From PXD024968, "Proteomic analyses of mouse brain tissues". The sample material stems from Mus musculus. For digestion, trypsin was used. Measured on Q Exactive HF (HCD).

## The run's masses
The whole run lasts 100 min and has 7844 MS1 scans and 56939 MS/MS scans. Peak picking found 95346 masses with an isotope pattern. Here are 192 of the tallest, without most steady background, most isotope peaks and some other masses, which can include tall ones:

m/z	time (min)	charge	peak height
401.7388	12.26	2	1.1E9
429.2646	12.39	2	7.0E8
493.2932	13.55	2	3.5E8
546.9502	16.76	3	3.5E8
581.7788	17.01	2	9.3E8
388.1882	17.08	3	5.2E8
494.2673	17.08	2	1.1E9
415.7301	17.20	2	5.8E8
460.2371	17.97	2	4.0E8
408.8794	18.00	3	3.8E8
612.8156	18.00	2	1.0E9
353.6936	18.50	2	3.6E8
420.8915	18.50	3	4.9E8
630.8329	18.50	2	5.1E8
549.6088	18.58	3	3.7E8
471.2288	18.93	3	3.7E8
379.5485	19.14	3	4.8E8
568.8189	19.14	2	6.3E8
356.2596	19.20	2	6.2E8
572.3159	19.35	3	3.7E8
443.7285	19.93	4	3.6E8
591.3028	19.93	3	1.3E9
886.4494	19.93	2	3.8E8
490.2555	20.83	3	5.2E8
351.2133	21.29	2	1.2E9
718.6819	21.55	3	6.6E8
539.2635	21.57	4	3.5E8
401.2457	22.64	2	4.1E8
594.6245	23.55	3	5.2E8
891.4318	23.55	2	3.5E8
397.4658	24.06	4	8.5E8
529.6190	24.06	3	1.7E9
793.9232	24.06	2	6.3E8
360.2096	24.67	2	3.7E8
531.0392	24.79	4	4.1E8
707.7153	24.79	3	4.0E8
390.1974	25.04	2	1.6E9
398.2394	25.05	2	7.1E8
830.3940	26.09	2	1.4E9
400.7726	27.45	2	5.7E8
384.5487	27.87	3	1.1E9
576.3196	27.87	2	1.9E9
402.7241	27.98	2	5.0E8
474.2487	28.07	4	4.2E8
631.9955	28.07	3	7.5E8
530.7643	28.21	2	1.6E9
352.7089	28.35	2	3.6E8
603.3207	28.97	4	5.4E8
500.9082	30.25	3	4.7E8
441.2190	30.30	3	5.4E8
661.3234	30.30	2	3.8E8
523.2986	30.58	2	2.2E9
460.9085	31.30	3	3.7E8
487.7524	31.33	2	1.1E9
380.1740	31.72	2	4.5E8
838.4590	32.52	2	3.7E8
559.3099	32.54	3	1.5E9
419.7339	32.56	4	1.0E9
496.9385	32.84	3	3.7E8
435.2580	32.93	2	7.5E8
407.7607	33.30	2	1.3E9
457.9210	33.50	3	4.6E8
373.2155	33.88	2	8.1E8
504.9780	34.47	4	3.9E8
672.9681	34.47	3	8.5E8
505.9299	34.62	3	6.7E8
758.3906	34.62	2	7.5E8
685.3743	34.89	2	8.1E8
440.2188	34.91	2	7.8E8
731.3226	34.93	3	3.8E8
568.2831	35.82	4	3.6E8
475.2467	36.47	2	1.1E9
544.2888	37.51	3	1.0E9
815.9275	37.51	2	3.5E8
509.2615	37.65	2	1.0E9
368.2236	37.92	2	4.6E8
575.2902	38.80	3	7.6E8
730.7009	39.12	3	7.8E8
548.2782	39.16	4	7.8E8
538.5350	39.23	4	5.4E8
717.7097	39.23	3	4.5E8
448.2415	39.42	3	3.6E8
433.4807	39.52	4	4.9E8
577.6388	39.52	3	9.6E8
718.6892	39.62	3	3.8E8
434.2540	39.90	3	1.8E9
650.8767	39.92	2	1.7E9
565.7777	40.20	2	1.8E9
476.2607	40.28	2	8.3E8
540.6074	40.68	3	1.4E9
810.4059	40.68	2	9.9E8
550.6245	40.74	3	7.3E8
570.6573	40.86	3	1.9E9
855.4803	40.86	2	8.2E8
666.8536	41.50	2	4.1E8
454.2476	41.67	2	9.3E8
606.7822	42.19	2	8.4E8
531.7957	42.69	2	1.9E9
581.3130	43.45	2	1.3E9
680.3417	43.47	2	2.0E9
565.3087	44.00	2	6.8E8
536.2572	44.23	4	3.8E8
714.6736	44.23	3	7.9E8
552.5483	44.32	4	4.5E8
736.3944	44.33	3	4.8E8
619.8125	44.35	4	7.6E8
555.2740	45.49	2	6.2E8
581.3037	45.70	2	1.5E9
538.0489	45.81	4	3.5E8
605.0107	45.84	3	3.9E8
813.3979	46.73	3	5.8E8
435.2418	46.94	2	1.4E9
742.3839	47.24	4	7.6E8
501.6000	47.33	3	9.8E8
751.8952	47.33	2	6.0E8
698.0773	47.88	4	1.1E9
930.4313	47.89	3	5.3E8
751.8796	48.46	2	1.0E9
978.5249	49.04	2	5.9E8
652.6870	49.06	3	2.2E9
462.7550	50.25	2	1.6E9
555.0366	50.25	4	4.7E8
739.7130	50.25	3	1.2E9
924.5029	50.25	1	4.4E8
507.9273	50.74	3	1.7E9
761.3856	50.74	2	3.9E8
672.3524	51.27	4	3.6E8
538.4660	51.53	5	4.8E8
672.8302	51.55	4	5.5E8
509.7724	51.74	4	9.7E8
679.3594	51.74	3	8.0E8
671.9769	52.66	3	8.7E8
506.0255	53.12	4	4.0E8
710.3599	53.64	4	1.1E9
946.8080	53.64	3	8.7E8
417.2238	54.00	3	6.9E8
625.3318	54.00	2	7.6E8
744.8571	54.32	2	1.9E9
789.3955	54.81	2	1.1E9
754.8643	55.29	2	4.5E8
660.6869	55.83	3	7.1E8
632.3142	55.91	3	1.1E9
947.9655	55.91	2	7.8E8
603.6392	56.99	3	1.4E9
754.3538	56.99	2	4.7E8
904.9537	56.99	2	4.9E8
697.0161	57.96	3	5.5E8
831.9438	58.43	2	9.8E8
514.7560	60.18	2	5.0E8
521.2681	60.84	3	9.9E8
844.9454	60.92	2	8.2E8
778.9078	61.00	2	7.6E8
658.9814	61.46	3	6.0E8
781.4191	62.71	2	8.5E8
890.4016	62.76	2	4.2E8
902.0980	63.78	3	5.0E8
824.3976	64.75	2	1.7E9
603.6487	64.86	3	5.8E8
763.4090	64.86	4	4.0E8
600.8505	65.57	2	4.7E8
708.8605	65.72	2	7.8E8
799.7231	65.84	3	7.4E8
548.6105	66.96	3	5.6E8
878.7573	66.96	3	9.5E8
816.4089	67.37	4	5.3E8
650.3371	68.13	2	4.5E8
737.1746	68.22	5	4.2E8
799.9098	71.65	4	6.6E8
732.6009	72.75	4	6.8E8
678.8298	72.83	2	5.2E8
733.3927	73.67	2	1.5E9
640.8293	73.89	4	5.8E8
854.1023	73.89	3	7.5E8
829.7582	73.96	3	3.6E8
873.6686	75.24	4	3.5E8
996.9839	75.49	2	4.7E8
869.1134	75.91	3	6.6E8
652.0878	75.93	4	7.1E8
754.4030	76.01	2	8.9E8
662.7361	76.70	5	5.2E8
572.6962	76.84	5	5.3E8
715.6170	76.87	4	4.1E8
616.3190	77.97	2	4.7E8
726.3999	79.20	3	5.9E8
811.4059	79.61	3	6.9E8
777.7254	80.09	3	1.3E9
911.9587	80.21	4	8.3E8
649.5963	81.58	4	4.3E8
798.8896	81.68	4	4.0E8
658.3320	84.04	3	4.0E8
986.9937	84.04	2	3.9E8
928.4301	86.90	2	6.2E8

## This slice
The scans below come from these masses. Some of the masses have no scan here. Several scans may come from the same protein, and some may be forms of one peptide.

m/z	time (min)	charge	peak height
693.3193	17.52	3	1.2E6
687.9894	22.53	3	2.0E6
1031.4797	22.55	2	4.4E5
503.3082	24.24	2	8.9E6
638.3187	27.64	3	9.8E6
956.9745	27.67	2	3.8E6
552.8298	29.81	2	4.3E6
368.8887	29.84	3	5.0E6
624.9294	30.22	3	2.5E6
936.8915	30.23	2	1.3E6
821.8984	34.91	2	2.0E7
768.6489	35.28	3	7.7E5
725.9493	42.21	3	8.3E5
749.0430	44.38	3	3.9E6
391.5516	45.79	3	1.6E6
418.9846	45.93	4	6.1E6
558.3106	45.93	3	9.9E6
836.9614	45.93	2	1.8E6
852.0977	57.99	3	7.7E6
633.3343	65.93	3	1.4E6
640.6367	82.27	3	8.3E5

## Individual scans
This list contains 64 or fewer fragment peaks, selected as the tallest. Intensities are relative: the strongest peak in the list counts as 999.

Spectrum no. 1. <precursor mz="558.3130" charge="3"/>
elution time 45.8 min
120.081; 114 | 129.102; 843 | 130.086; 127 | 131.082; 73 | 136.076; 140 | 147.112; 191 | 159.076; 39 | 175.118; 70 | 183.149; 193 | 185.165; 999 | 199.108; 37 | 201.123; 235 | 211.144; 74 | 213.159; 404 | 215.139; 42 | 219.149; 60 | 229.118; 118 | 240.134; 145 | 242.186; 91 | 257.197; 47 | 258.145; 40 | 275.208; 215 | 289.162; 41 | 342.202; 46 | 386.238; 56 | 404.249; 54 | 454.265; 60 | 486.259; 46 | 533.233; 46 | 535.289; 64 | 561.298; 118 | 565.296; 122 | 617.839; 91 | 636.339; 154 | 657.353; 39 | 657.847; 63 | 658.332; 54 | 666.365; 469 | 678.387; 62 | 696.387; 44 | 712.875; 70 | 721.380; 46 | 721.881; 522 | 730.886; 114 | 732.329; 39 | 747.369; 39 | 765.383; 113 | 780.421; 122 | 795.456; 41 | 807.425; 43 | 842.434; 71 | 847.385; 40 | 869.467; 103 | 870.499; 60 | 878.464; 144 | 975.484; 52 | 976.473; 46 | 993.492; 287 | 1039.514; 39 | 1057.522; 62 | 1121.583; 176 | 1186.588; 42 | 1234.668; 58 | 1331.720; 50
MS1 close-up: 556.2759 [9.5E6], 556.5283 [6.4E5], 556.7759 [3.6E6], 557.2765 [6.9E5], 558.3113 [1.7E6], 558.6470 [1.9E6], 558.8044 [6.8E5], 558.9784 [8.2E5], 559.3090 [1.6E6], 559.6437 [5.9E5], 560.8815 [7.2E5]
Peak annotations:
147.112	y1
275.208	y2
404.249	y3
535.289	y4
636.339	y5
765.383	y6
878.464	y7
993.492	y8
1121.583	y9
561.298	y9++
1234.668	y10
617.839	y10++
1331.720	y11
666.365	y11++
730.886	y12++
780.421	y13++
213.159	b2
342.202	b3
795.456	b7
129.102	y1-H2O
130.086	y1-NH3
257.197	y2-H2O
386.238	y3-H2O
747.369	y6-H2O
975.484	y8-H2O
976.473	y8-NH3
657.353	y11-H2O++
657.847	y11-NH3++
721.881	y12-H2O++
185.165	a2
183.149	int(PL-CO)
201.123	int(VE-CO)
211.144	int(PL)
229.118	int(VE)
240.134	int(EK-H2O)
242.186	int(LK)
258.145	int(EK)
454.265	int(PLKD)
486.259	int(KDIE)
696.387	int(PLKDIE)
Putative IDs:
#1 IVEPLKDIETMEKK [99%]
From: Titin (Ttn, A2ASS6)

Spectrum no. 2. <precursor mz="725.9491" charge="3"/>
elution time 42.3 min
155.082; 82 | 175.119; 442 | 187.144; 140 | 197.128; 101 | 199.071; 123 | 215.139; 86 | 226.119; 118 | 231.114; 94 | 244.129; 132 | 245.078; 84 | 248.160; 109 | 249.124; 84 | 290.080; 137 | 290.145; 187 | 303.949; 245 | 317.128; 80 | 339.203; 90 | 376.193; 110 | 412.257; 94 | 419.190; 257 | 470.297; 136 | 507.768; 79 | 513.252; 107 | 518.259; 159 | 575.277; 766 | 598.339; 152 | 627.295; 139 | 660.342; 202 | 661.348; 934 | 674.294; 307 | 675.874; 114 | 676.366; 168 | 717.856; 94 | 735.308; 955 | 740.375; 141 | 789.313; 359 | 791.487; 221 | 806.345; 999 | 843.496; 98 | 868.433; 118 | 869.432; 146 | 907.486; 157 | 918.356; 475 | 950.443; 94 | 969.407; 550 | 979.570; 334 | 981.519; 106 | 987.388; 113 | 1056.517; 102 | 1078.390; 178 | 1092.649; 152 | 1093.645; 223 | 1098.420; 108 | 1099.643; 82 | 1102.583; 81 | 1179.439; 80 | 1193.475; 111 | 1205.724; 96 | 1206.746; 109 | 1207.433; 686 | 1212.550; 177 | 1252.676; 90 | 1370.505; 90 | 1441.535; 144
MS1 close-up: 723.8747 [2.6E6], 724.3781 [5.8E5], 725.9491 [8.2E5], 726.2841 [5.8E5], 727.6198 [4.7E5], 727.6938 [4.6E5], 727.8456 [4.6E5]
Peak annotations:
175.119	y1
290.145	y2
419.190	y3
518.259	y4
575.277	y5
735.308	y6
806.345	y7
969.407	y8
674.294	b5
789.313	b6
918.356	b7
1078.390	b8
1207.433	b9
1370.505	b10
1441.535	b11
1179.439	a9
245.078	int(ED)
290.080	int(EC[Carbamidomethyl])
317.128	int(C[Carbamidomethyl]GV)
Putative IDs:
#1 DC[Carbamidomethyl]RLEDEC[Carbamidomethyl]EYAC[Carbamidomethyl]GVEDR [99%]
From: Titin (Ttn, A2ASS6)

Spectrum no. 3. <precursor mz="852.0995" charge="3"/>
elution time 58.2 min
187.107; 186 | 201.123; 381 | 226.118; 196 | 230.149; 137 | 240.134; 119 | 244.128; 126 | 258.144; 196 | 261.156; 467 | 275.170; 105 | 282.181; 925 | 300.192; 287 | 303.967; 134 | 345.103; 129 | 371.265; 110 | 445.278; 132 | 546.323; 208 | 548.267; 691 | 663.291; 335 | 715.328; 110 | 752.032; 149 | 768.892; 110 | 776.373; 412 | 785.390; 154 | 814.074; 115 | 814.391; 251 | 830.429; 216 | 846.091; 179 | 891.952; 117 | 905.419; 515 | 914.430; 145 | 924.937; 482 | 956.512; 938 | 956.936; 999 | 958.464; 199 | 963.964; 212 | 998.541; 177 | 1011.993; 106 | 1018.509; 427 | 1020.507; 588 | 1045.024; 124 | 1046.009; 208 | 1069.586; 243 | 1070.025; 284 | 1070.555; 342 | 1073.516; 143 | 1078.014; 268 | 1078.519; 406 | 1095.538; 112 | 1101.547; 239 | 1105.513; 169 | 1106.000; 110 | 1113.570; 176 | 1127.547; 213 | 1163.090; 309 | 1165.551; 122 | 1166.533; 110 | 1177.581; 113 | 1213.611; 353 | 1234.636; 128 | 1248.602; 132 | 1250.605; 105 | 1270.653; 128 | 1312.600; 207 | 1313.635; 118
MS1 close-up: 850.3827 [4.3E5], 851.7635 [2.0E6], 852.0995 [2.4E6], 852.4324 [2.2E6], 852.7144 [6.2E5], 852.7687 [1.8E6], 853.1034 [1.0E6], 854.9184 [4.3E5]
Peak annotations:
275.170	y2
445.278	y4
546.323	y5
914.430	y16++
963.964	y17++
1020.507	y18++
1070.025	y19++
1163.090	y20++
1213.611	y21++
230.149	b2
258.144	y2-NH3
1165.551	y10-NH3
905.419	y16-H2O++
1011.993	y18-NH3++
846.091	precursor-H2O+++
Putative IDs:
#1 KTWVLVTDRADSC[Carbamidomethyl]EFTVTGLQK [90%]
From: Titin (Ttn, A2ASS6)
Another precursor seems to contribute: LSVVDQEKVDKFM[Oxidation]IELDGTENK (3+, m/z 851.76): b2 201.123, y2 261.156, b3 300.192, y5 548.267, y6 663.291, y7 776.373, y9 1018.509, y11 1312.600

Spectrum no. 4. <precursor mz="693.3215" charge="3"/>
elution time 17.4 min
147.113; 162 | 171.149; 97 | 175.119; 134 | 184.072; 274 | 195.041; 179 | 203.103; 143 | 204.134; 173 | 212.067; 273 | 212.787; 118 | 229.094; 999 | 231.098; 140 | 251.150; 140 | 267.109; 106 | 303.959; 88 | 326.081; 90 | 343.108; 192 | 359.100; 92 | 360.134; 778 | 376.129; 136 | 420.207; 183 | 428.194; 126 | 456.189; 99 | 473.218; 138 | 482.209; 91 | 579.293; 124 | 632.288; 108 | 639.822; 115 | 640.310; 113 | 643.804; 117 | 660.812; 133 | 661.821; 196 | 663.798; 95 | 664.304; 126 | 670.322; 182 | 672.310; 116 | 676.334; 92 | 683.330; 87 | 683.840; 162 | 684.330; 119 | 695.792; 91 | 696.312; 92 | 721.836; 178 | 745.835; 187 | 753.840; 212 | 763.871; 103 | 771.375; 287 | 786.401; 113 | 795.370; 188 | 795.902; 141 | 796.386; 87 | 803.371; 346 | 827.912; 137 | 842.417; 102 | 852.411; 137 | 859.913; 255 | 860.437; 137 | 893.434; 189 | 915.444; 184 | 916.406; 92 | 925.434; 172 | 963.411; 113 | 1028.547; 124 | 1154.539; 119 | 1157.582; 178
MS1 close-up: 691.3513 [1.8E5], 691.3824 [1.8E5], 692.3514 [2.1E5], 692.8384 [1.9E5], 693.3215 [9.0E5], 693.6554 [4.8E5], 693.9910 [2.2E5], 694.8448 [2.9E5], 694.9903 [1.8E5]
Peak annotations:
147.113	y1
204.134	y2
420.207	y4
753.840	y13++
803.371	y14++
859.913	y15++
925.434	y16++
229.094	b2
360.134	b3
473.218	b4
695.792	y12-NH3++
721.836	y13-CH4SO++
771.375	y14-CH4SO++
827.912	y15-CH4SO++
893.434	y16-CH4SO++
212.067	b2-NH3
343.108	b3-NH3
456.189	b4-NH3
Putative IDs:
#1 NNMIVVQGDKHQM[Oxidation]M[Oxidation]SEGK [55%]
#2 NNM[Oxidation]IVVQGDKHQM[Oxidation]MSEGK [20%]
#3 NNM[Oxidation]IVVQGDKHQMM[Oxidation]SEGK [15%]
From: Titin (Ttn, A2ASS6)

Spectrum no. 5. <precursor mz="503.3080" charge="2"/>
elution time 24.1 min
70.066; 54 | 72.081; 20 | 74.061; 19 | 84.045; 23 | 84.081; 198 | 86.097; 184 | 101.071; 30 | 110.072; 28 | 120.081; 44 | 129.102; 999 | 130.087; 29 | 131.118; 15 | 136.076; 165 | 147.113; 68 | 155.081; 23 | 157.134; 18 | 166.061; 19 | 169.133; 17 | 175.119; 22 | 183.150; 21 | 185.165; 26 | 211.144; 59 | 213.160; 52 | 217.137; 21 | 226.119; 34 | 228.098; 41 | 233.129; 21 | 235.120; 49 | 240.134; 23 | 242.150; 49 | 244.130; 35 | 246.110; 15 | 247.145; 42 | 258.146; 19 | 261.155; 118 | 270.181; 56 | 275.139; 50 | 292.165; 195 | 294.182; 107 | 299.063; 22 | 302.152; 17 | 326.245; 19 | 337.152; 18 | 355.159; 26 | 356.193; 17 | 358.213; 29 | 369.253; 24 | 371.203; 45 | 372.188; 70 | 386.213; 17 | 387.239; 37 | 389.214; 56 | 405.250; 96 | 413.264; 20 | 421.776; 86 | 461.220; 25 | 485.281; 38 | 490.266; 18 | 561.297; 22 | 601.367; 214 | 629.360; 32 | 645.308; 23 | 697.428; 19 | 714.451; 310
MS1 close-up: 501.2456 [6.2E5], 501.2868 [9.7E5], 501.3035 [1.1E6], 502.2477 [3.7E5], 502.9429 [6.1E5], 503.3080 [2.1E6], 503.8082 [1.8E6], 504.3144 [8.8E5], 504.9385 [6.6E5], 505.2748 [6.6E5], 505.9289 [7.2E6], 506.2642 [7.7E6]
Peak annotations:
147.113	y1
261.155	y2
389.214	y3
601.367	y5
714.451	y6
421.776	y7++
292.165	b2
405.250	b3
129.102	y1-H2O
130.087	y1-NH3
244.130	y2-NH3
371.203	y3-H2O
372.188	y3-NH3
697.428	y6-NH3
413.264	y7-NH3++
275.139	b2-NH3
387.239	b3-H2O
185.165	int(IV-CO)
213.160	int(IV)
242.150	int(LQ)
326.245	int(IVL)
356.193	int(LQN)
72.081	Imm-V
84.045	Imm-Q-NH3
84.081	Imm-K-NH3
86.097	Imm-L/I
101.071	Imm-Q
136.076	Imm-Y
Putative IDs:
#1 YKIVLQNK [99%]
From: Titin (Ttn, A2ASS6)

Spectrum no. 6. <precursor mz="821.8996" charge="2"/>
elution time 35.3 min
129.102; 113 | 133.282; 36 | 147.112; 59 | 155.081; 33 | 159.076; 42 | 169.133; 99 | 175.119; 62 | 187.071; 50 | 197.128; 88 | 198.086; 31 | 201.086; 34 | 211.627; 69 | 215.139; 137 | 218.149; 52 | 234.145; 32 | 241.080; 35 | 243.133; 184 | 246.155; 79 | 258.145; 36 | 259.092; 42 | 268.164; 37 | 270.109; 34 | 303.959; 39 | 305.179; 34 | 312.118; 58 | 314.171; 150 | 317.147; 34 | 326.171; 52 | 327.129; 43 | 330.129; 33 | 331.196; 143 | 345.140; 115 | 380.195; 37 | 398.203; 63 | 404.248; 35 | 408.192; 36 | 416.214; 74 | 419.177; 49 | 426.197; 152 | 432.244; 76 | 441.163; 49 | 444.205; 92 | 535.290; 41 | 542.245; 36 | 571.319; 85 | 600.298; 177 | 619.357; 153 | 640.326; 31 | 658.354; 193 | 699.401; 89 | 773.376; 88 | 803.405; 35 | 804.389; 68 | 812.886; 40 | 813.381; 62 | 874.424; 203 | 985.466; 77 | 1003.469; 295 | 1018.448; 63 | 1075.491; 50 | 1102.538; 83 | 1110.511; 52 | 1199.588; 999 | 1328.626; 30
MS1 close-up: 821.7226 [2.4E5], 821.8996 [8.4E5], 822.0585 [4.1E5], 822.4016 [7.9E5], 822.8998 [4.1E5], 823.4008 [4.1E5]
Peak annotations:
175.119	y1
246.155	y2
571.319	y5
658.354	y6
773.376	y7
874.424	y8
1003.469	y9
1102.538	y10
1199.588	y11
600.298	y11++
1328.626	y12
258.145	b3
444.205	b5
640.326	b7
426.197	b5-H2O
129.102	a2
416.214	a5
812.886	precursor-H2O++
813.381	precursor-NH3++
159.076	int(GT)
169.133	int(PV-CO)
187.071	int(GE)
197.128	int(PV)
201.086	int(EA)
326.171	int(EPV)
345.140	int(GTGE)
542.245	int(PVETD)
Putative IDs:
#1 VGTGEPVETDSPVEAR [99%]
From: Titin (Ttn, A2ASS6)

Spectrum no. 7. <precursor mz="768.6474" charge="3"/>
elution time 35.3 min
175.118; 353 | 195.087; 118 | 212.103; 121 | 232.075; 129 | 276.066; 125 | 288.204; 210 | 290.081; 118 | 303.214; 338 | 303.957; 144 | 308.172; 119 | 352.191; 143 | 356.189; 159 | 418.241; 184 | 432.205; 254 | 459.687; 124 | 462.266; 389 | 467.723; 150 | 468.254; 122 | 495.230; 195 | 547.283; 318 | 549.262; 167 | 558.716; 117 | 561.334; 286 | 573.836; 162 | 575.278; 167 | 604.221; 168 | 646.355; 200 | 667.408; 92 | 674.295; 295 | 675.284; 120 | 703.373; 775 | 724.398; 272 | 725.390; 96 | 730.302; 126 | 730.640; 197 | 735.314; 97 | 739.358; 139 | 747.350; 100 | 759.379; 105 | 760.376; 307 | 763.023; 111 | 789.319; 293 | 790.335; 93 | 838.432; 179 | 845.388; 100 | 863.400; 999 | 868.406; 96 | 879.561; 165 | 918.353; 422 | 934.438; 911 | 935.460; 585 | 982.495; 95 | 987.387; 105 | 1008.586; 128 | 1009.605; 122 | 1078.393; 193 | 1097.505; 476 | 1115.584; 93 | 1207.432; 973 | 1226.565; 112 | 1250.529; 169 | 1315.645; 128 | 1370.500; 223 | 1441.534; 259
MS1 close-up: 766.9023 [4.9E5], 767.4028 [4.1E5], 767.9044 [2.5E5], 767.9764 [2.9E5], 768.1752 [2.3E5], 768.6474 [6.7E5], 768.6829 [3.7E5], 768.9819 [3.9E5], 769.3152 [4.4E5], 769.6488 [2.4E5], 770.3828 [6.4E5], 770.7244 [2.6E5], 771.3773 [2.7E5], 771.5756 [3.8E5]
Relative to scan 2, the neutral mass is about 128.09 Da heavier. The peaks in common include scan 2's b5, b6, b8, b9, b10 and b11. Moved by the same mass: scan 2's y1 to 303.214 (y2 here), y2 to 418.241 (y3 here), y3 to 547.283 (y4 here), y4 to 646.355 (y5 here), y5 to 703.373 (y6 here).
Peak annotations:
303.214	y2
418.241	y3
547.283	y4
646.355	y5
703.373	y6
352.191	y6++
863.400	y7
432.205	y7++
934.438	y8
467.723	y8++
1097.505	y9
730.302	y17+++
276.066	b2
674.295	b5
789.319	b6
459.687	b7++
1078.393	b8
1207.432	b9
604.221	b9++
1370.500	b10
1441.534	b11
845.388	y7-H2O
232.075	int(AC[Carbamidomethyl])
290.081	int(EC[Carbamidomethyl])
730.640	y17+++ 13C
Putative IDs:
#1 DC[Carbamidomethyl]RLEDEC[Carbamidomethyl]EYAC[Carbamidomethyl]GVEDRK [99%]
From: Titin (Ttn, A2ASS6)

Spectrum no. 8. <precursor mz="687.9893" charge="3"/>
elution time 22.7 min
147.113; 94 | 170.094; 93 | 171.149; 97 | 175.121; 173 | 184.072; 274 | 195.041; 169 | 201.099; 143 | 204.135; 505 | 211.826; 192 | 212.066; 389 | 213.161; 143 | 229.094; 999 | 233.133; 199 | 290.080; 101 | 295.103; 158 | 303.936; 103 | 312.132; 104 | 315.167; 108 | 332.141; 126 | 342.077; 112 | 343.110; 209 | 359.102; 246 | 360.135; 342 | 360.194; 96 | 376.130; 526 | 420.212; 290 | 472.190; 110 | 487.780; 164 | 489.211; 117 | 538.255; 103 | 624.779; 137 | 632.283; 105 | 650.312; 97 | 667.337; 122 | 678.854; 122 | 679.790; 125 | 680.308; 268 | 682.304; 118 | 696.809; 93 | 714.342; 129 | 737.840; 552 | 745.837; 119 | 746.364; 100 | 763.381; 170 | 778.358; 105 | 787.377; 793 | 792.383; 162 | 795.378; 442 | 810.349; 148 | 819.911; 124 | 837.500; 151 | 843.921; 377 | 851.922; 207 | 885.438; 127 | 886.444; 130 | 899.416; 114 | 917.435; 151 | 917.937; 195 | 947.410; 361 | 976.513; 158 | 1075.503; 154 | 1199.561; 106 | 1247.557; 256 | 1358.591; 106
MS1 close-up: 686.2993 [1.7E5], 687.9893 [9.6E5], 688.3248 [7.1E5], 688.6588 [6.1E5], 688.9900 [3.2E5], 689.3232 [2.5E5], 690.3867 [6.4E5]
Peak annotations:
147.113	y1
204.135	y2
420.212	y4
810.349	y7
947.410	y8
1075.503	y9
538.255	y9++
1247.557	y11
737.840	y13++
787.377	y14++
843.921	y15++
917.435	y16++
229.094	b2
376.130	b3
489.211	b4
315.167	y3-H2O
1358.591	y12-NH3
679.790	y12-NH3++
885.438	y16-CH4SO++
212.066	b2-NH3
312.132	b3-CH4SO
359.102	b3-NH3
472.190	b4-NH3
201.099	a2
213.161	int(IV)
360.194	int(M[Oxidation]IV)
917.937	y16++ 13C
Putative IDs:
#1 NNM[Oxidation]IVVQGDKHQMMSEGK [99%]
From: Titin (Ttn, A2ASS6)

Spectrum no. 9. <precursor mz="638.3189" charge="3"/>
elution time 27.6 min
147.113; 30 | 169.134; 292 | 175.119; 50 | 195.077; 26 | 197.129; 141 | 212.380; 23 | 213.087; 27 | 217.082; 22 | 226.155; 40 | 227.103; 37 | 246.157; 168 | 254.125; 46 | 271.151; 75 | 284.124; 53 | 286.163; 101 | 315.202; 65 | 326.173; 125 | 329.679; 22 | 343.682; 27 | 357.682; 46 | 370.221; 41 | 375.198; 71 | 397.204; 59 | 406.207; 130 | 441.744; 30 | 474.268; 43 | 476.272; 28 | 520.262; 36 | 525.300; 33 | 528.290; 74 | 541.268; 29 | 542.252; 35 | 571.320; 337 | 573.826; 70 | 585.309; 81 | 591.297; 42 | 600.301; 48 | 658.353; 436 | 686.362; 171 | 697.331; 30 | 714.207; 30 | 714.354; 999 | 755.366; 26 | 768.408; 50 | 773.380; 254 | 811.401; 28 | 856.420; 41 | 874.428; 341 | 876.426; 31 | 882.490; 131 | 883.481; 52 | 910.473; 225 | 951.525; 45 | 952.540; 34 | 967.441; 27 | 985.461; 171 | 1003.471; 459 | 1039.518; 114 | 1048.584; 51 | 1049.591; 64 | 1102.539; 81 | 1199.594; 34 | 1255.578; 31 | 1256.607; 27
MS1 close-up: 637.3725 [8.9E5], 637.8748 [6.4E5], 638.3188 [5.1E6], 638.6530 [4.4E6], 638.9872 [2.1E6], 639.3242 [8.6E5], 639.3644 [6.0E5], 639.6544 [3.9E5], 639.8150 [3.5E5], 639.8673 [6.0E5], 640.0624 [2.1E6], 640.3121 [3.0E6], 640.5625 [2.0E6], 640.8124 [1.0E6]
Against scan 6, this peptide measures about 270.15 Da heavier. The peaks in common include that scan's y5, y6, y7, y8, y9, y10, y11 and y11++. Shifted by that mass: scan 6's b3 to 528.290 (b5 here), b5 to 714.354 (b7 here), b7 to 910.473 (b9 here).
Peak annotations:
175.119	y1
246.157	y2
375.198	y3
474.268	y4
571.320	y5
286.163	y5++
658.353	y6
329.679	y6++
773.380	y7
874.428	y8
1003.471	y9
1102.539	y10
1199.594	y11
600.301	y11++
271.151	b2
370.221	b3
528.290	b5
585.309	b6
714.354	b7
357.682	b7++
811.401	b8
406.207	b8++
910.473	b9
1039.518	b10
520.262	b10++
755.366	y7-H2O
856.420	y8-H2O
985.461	y9-H2O
591.297	y11-H2O++
254.125	b2-NH3
697.331	b7-NH3
397.204	b8-H2O++
686.362	a7
169.134	int(PV-CO)
197.129	int(PV)
217.082	int(TD)
227.103	int(EP)
284.124	int(GEP)
326.173	int(EPV)
Putative IDs:
#1 NRVGTGEPVETDSPVEAR [99%]
From: Titin (Ttn, A2ASS6)

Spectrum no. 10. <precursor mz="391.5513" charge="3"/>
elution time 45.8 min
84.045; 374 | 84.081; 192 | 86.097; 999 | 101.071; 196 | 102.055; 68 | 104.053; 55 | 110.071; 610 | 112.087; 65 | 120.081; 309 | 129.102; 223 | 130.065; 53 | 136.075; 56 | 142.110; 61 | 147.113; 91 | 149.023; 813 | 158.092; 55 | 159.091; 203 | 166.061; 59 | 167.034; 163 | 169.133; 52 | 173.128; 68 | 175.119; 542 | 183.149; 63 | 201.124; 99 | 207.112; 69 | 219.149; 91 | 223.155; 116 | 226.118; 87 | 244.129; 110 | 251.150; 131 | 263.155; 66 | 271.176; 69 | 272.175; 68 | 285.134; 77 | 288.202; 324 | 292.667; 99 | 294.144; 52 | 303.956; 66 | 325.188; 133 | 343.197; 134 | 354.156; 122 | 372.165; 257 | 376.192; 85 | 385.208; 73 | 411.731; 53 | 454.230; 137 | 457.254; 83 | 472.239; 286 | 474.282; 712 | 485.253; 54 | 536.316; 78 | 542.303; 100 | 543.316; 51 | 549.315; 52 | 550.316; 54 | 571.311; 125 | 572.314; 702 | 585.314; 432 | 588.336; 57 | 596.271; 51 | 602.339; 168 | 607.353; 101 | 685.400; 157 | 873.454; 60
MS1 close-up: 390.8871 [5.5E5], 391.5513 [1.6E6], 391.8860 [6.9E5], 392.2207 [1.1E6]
Peak annotations:
175.119	y1
288.202	y2
474.282	y3
602.339	y4
244.129	b2
343.197	b3
472.239	b4
571.311	b5
158.092	y1-NH3
271.176	y2-NH3
457.254	y3-NH3
585.314	y4-NH3
226.118	b2-H2O
325.188	b3-H2O
454.230	b4-H2O
543.316	a5
84.045	Imm-E-H2O
84.081	Imm-K-NH3
86.097	Imm-L/I
101.071	Imm-Q
102.055	Imm-E
112.087	Imm-R-NH3
159.091	Imm-W
Putative IDs:
#1 DKVEVQWLR [99%]
From: Titin (Ttn, A2ASS6)

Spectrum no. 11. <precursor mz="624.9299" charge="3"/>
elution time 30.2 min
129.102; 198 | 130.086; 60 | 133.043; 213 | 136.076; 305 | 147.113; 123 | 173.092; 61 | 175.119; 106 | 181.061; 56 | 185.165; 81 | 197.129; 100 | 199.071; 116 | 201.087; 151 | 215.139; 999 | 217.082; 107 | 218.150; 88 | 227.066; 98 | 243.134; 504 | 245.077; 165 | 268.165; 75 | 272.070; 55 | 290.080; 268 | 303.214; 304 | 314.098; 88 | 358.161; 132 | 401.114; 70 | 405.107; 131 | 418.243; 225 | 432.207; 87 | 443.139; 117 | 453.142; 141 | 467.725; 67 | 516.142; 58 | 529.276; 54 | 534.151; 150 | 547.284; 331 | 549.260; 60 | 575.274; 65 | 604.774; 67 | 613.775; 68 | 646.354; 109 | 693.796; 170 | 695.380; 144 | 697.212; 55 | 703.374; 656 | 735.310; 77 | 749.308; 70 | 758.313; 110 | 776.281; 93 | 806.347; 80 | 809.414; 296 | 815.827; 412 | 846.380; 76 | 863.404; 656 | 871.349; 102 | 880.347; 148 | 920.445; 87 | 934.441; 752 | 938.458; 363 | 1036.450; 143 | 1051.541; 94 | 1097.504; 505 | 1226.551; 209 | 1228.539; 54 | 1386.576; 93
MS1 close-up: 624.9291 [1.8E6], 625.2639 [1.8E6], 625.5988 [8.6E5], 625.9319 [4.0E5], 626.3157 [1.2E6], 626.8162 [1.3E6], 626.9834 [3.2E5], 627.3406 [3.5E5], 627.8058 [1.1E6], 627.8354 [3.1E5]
Compared with scan 7, the neutral mass is about 431.15 Da lighter. Recurring here: scan 7's y4, y5, y6, y7, y7++, y8, y8++ and y9. Moved by the same mass: scan 7's b6 to 358.161 (b3 here), b9 to 776.281 (b6 here).
Peak annotations:
147.113	y1
303.214	y2
418.243	y3
547.284	y4
646.354	y5
703.374	y6
863.404	y7
432.207	y7++
934.441	y8
467.725	y8++
1097.504	y9
549.260	y9++
1226.551	y10
613.775	y10++
1386.576	y11
693.796	y11++
758.313	y12++
815.827	y13++
880.347	y14++
243.134	b2
358.161	b3
776.281	b6
129.102	y1-H2O
130.086	y1-NH3
529.276	y4-H2O
846.380	y7-NH3
604.774	y10-H2O++
749.308	y12-H2O++
871.349	y14-H2O++
215.139	a2
217.082	int(ED-CO)
227.066	int(ED-H2O)
245.077	int(ED)
272.070	int(EC[Carbamidomethyl]-H2O)
290.080	int(EC[Carbamidomethyl])
405.107	int(DEC[Carbamidomethyl])
453.142	int(C[Carbamidomethyl]EY)
534.151	int(EDEC[Carbamidomethyl])
133.043	Imm-C(cam)
136.076	Imm-Y
Putative IDs:
#1 LEDEC[Carbamidomethyl]EYAC[Carbamidomethyl]GVEDRK [99%]
From: Titin (Ttn, A2ASS6)

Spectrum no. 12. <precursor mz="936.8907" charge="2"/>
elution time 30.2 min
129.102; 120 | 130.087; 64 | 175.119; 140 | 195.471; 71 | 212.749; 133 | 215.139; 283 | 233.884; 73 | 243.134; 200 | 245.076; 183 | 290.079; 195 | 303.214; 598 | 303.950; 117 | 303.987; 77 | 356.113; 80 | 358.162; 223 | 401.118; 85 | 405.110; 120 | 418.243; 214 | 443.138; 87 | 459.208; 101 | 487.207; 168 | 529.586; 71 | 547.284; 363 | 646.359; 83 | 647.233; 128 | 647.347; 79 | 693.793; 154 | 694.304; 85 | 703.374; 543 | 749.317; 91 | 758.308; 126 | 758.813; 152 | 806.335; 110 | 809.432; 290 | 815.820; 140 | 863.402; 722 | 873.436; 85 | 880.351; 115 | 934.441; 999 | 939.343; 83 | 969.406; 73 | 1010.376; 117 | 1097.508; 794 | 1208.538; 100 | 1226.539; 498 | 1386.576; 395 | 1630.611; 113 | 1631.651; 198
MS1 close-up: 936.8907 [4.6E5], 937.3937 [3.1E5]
Same neutral mass as scan 11, at another charge and at about the same time. Shared peaks include that scan's y8, y9, y10, y11, y11++, y12++, y13++ and y14++.
Peak annotations:
303.214	y2
418.243	y3
547.284	y4
646.359	y5
703.374	y6
863.402	y7
934.441	y8
1097.508	y9
1226.539	y10
1386.576	y11
693.793	y11++
758.308	y12++
815.820	y13++
880.351	y14++
243.134	b2
358.162	b3
487.207	b4
647.233	b5
939.343	b7
1010.376	b8
129.102	y1-H2O
130.087	y1-NH3
459.208	y8-NH3++
1208.538	y10-H2O
749.317	y12-H2O++
215.139	a2
245.076	int(ED)
290.079	int(EC[Carbamidomethyl])
405.110	int(DEC[Carbamidomethyl])
758.813	y12++ 13C
Putative IDs:
#1 LEDEC[Carbamidomethyl]EYAC[Carbamidomethyl]GVEDRK [99%]
From: Titin (Ttn, A2ASS6)

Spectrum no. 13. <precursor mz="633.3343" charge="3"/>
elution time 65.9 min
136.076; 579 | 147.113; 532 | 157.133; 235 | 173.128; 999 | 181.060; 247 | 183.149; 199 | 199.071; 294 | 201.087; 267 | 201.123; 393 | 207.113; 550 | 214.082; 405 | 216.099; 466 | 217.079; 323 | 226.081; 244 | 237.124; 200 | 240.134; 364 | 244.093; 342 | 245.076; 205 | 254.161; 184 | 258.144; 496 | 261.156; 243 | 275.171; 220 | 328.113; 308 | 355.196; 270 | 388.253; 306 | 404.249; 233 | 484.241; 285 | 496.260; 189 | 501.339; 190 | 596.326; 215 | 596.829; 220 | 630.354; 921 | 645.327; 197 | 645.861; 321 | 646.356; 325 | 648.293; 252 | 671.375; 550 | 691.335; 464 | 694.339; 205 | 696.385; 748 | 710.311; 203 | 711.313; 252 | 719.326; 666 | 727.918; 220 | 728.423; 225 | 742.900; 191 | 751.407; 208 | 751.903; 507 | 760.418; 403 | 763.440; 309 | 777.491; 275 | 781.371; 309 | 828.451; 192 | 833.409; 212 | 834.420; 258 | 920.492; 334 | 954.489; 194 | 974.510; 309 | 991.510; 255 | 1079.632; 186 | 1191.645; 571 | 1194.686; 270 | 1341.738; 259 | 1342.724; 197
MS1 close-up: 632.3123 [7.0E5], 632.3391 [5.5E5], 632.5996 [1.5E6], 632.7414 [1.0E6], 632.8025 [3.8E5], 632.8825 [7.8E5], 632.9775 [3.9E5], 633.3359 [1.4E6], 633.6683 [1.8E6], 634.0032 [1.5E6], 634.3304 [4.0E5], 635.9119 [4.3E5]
Peak annotations:
147.113	y1
275.171	y2
388.253	y3
501.339	y4
777.491	y6
1079.632	y9
1194.686	y10
1341.738	y11
671.375	y11++
727.918	y12++
763.440	y13++
244.093	b2
258.144	y2-NH3
226.081	b2-H2O
216.099	a2
136.076	Imm-Y
728.423	y12++ 13C
Putative IDs:
#1 NEEAIFDSSKYIILQK [99%]
From: Titin (Ttn, A2ASS6)

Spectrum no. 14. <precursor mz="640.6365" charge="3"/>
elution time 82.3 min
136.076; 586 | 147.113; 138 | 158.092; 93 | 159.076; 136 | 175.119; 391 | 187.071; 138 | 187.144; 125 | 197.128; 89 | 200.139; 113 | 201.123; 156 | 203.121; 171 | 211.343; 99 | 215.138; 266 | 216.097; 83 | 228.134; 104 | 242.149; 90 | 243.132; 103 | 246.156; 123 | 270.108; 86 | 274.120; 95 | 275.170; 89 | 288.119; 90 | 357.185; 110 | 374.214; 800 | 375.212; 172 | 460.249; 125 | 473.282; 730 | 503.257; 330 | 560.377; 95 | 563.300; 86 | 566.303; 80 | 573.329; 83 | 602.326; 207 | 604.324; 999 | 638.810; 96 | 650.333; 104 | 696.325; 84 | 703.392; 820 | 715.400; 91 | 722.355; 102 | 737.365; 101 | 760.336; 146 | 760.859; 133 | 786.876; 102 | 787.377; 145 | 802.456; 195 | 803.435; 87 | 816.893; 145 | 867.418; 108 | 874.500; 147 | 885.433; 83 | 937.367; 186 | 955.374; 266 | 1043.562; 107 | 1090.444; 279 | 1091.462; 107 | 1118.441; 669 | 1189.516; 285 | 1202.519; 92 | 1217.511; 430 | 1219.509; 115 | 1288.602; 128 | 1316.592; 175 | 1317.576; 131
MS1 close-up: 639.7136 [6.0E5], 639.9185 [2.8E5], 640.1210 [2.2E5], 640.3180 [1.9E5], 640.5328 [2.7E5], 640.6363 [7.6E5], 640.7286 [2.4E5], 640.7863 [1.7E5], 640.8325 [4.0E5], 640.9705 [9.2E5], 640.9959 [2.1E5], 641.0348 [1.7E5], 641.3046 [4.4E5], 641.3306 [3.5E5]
Peak annotations:
175.119	y1
246.156	y2
374.214	y4
473.282	y5
604.324	y6
703.392	y7
802.456	y8
696.325	y13++
816.893	y15++
867.418	y16++
187.071	b2
288.119	b3
955.374	b9
1118.441	b10
1217.511	b11
158.092	y1-NH3
357.185	y4-NH3
270.108	b3-H2O
937.367	b9-H2O
159.076	a2
1090.444	a10
1189.516	a11
187.144	int(TL-CO)
197.128	int(TL-H2O)
215.138	int(TL)
228.134	int(VGA)
242.149	int(LQ)
136.076	Imm-Y
Putative IDs:
#1 DATLQDMGTYVVMVGAAR plus a sodium ion in place of a proton (+21.982 Da), site not determined [90%]
From: Titin (Ttn, A2ASS6)

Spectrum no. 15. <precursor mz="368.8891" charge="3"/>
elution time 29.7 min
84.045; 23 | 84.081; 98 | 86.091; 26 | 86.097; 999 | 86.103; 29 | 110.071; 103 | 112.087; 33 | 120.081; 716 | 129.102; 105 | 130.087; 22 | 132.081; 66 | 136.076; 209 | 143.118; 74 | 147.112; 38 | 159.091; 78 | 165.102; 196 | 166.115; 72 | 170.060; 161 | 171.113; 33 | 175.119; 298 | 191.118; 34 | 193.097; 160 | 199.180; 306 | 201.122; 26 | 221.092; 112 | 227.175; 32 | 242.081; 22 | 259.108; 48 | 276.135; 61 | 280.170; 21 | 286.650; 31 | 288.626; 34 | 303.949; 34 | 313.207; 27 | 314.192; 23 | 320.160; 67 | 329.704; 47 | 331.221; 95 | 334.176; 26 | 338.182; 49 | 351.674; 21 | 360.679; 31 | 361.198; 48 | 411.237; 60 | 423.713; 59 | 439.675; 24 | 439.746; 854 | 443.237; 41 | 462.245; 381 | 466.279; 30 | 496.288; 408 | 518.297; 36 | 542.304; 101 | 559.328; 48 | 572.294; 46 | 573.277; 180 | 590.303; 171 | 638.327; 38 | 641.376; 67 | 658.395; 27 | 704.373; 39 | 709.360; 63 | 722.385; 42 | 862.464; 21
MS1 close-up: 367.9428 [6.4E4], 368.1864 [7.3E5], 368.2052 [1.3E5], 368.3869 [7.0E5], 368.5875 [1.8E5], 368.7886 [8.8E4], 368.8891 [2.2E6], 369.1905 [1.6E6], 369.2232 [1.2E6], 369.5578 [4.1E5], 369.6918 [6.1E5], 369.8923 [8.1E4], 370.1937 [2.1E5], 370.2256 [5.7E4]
Peak annotations:
175.119	y1
331.221	y2
166.115	y2++
559.328	y4
280.170	y4++
658.395	y5
329.704	y5++
411.237	y6++
439.746	y7++
496.288	y8++
227.175	b2
313.207	y2-H2O
314.192	y2-NH3
443.237	y3-NH3
542.304	y4-NH3
641.376	y5-NH3
199.180	a2
143.118	int(IG-CO)
171.113	int(IG)
193.097	int(GY-CO)
221.092	int(GY)
320.160	int(GYV)
334.176	int(IGY)
84.045	Imm-E-H2O
86.097	Imm-L/I
112.087	Imm-R-NH3
136.076	Imm-Y
Putative IDs:
#1 IIGYVVERR [99%]
From: Titin (Ttn, A2ASS6)

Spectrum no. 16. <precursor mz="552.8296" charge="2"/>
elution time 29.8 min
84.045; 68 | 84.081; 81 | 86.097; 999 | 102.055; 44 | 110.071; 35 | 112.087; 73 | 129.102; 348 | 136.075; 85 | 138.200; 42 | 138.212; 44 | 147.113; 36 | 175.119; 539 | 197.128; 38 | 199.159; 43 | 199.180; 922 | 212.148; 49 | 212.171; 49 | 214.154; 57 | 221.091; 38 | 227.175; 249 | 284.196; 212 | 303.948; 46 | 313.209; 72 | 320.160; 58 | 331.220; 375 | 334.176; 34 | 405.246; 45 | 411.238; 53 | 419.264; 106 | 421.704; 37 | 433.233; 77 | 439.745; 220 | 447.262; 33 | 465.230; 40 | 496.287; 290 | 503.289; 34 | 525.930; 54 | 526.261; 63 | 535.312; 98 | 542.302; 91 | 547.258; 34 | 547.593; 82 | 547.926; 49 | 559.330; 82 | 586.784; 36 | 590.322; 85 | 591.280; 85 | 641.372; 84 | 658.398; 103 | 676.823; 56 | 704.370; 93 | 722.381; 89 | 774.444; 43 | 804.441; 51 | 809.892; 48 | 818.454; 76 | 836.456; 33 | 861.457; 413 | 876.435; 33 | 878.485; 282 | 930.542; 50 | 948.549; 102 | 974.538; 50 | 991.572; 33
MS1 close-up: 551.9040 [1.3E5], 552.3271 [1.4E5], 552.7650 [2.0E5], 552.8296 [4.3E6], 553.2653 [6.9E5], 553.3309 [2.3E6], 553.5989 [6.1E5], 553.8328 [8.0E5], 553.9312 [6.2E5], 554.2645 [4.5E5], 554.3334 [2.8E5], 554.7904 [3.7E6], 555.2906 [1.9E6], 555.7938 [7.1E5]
The same neutral mass as scan 15, at another charge and at about the same time. Shared peaks include scan 15's b2, y1, y2, y4, y5, y6++, y7++ and y8++.
Peak annotations:
175.119	y1
331.220	y2
559.330	y4
658.398	y5
411.238	y6++
878.485	y7
439.745	y7++
991.572	y8
496.287	y8++
227.175	b2
284.196	b3
447.262	b4
774.444	b7
930.542	b8
313.209	y2-H2O
542.302	y4-NH3
641.372	y5-NH3
804.441	y6-NH3
861.457	y7-NH3
974.538	y8-NH3
199.180	a2
419.264	a4
221.091	int(GY)
320.160	int(GYV)
334.176	int(IGY)
84.045	Imm-E-H2O
86.097	Imm-L/I
102.055	Imm-E
112.087	Imm-R-NH3
136.075	Imm-Y
Putative IDs:
#1 IIGYVVERR [99%]
From: Titin (Ttn, A2ASS6)

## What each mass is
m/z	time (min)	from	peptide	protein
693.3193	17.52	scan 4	NNMIVVQGDKHQM[Oxidation]M[Oxidation]SEGK (site uncertain)	Ttn
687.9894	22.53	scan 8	NNM[Oxidation]IVVQGDKHQMMSEGK	Ttn
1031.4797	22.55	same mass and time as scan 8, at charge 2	NNM[Oxidation]IVVQGDKHQMMSEGK	Ttn
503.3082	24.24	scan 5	YKIVLQNK	Ttn
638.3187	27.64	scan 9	NRVGTGEPVETDSPVEAR	Ttn
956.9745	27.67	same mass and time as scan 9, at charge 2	NRVGTGEPVETDSPVEAR	Ttn
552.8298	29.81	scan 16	IIGYVVERR	Ttn
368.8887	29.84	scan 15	IIGYVVERR	Ttn
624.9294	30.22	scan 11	LEDEC[Carbamidomethyl]EYAC[Carbamidomethyl]GVEDRK	Ttn
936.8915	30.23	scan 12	LEDEC[Carbamidomethyl]EYAC[Carbamidomethyl]GVEDRK	Ttn
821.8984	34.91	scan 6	VGTGEPVETDSPVEAR	Ttn
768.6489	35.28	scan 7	DC[Carbamidomethyl]RLEDEC[Carbamidomethyl]EYAC[Carbamidomethyl]GVEDRK	Ttn
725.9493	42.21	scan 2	DC[Carbamidomethyl]RLEDEC[Carbamidomethyl]EYAC[Carbamidomethyl]GVEDR	Ttn
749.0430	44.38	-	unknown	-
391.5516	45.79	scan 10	DKVEVQWLR	Ttn
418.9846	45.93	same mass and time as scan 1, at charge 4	IVEPLKDIETMEKK	Ttn
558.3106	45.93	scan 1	IVEPLKDIETMEKK	Ttn
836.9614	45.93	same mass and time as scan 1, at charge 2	IVEPLKDIETMEKK	Ttn
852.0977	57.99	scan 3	KTWVLVTDRADSC[Carbamidomethyl]EFTVTGLQK	Ttn
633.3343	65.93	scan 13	NEEAIFDSSKYIILQK	Ttn
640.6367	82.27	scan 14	DATLQDMGTYVVMVGAAR with a sodium ion in place of a proton (+21.982 Da); the site is not settled	Ttn

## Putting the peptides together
- Scans 1, 2, 3, 4, 5, 6, 7, 8, 9, 10, 11, 12, 13, 14, 15 and 16: 13 peptides of Titin (Ttn, A2ASS6). These scans cover residues 14401-14418, 14464-14479, 14525-14538, 14672-14689, 14727-14753, 14856-14863, 14910-14918, 14923-14944 and 14957-14974 of its 35213 residues.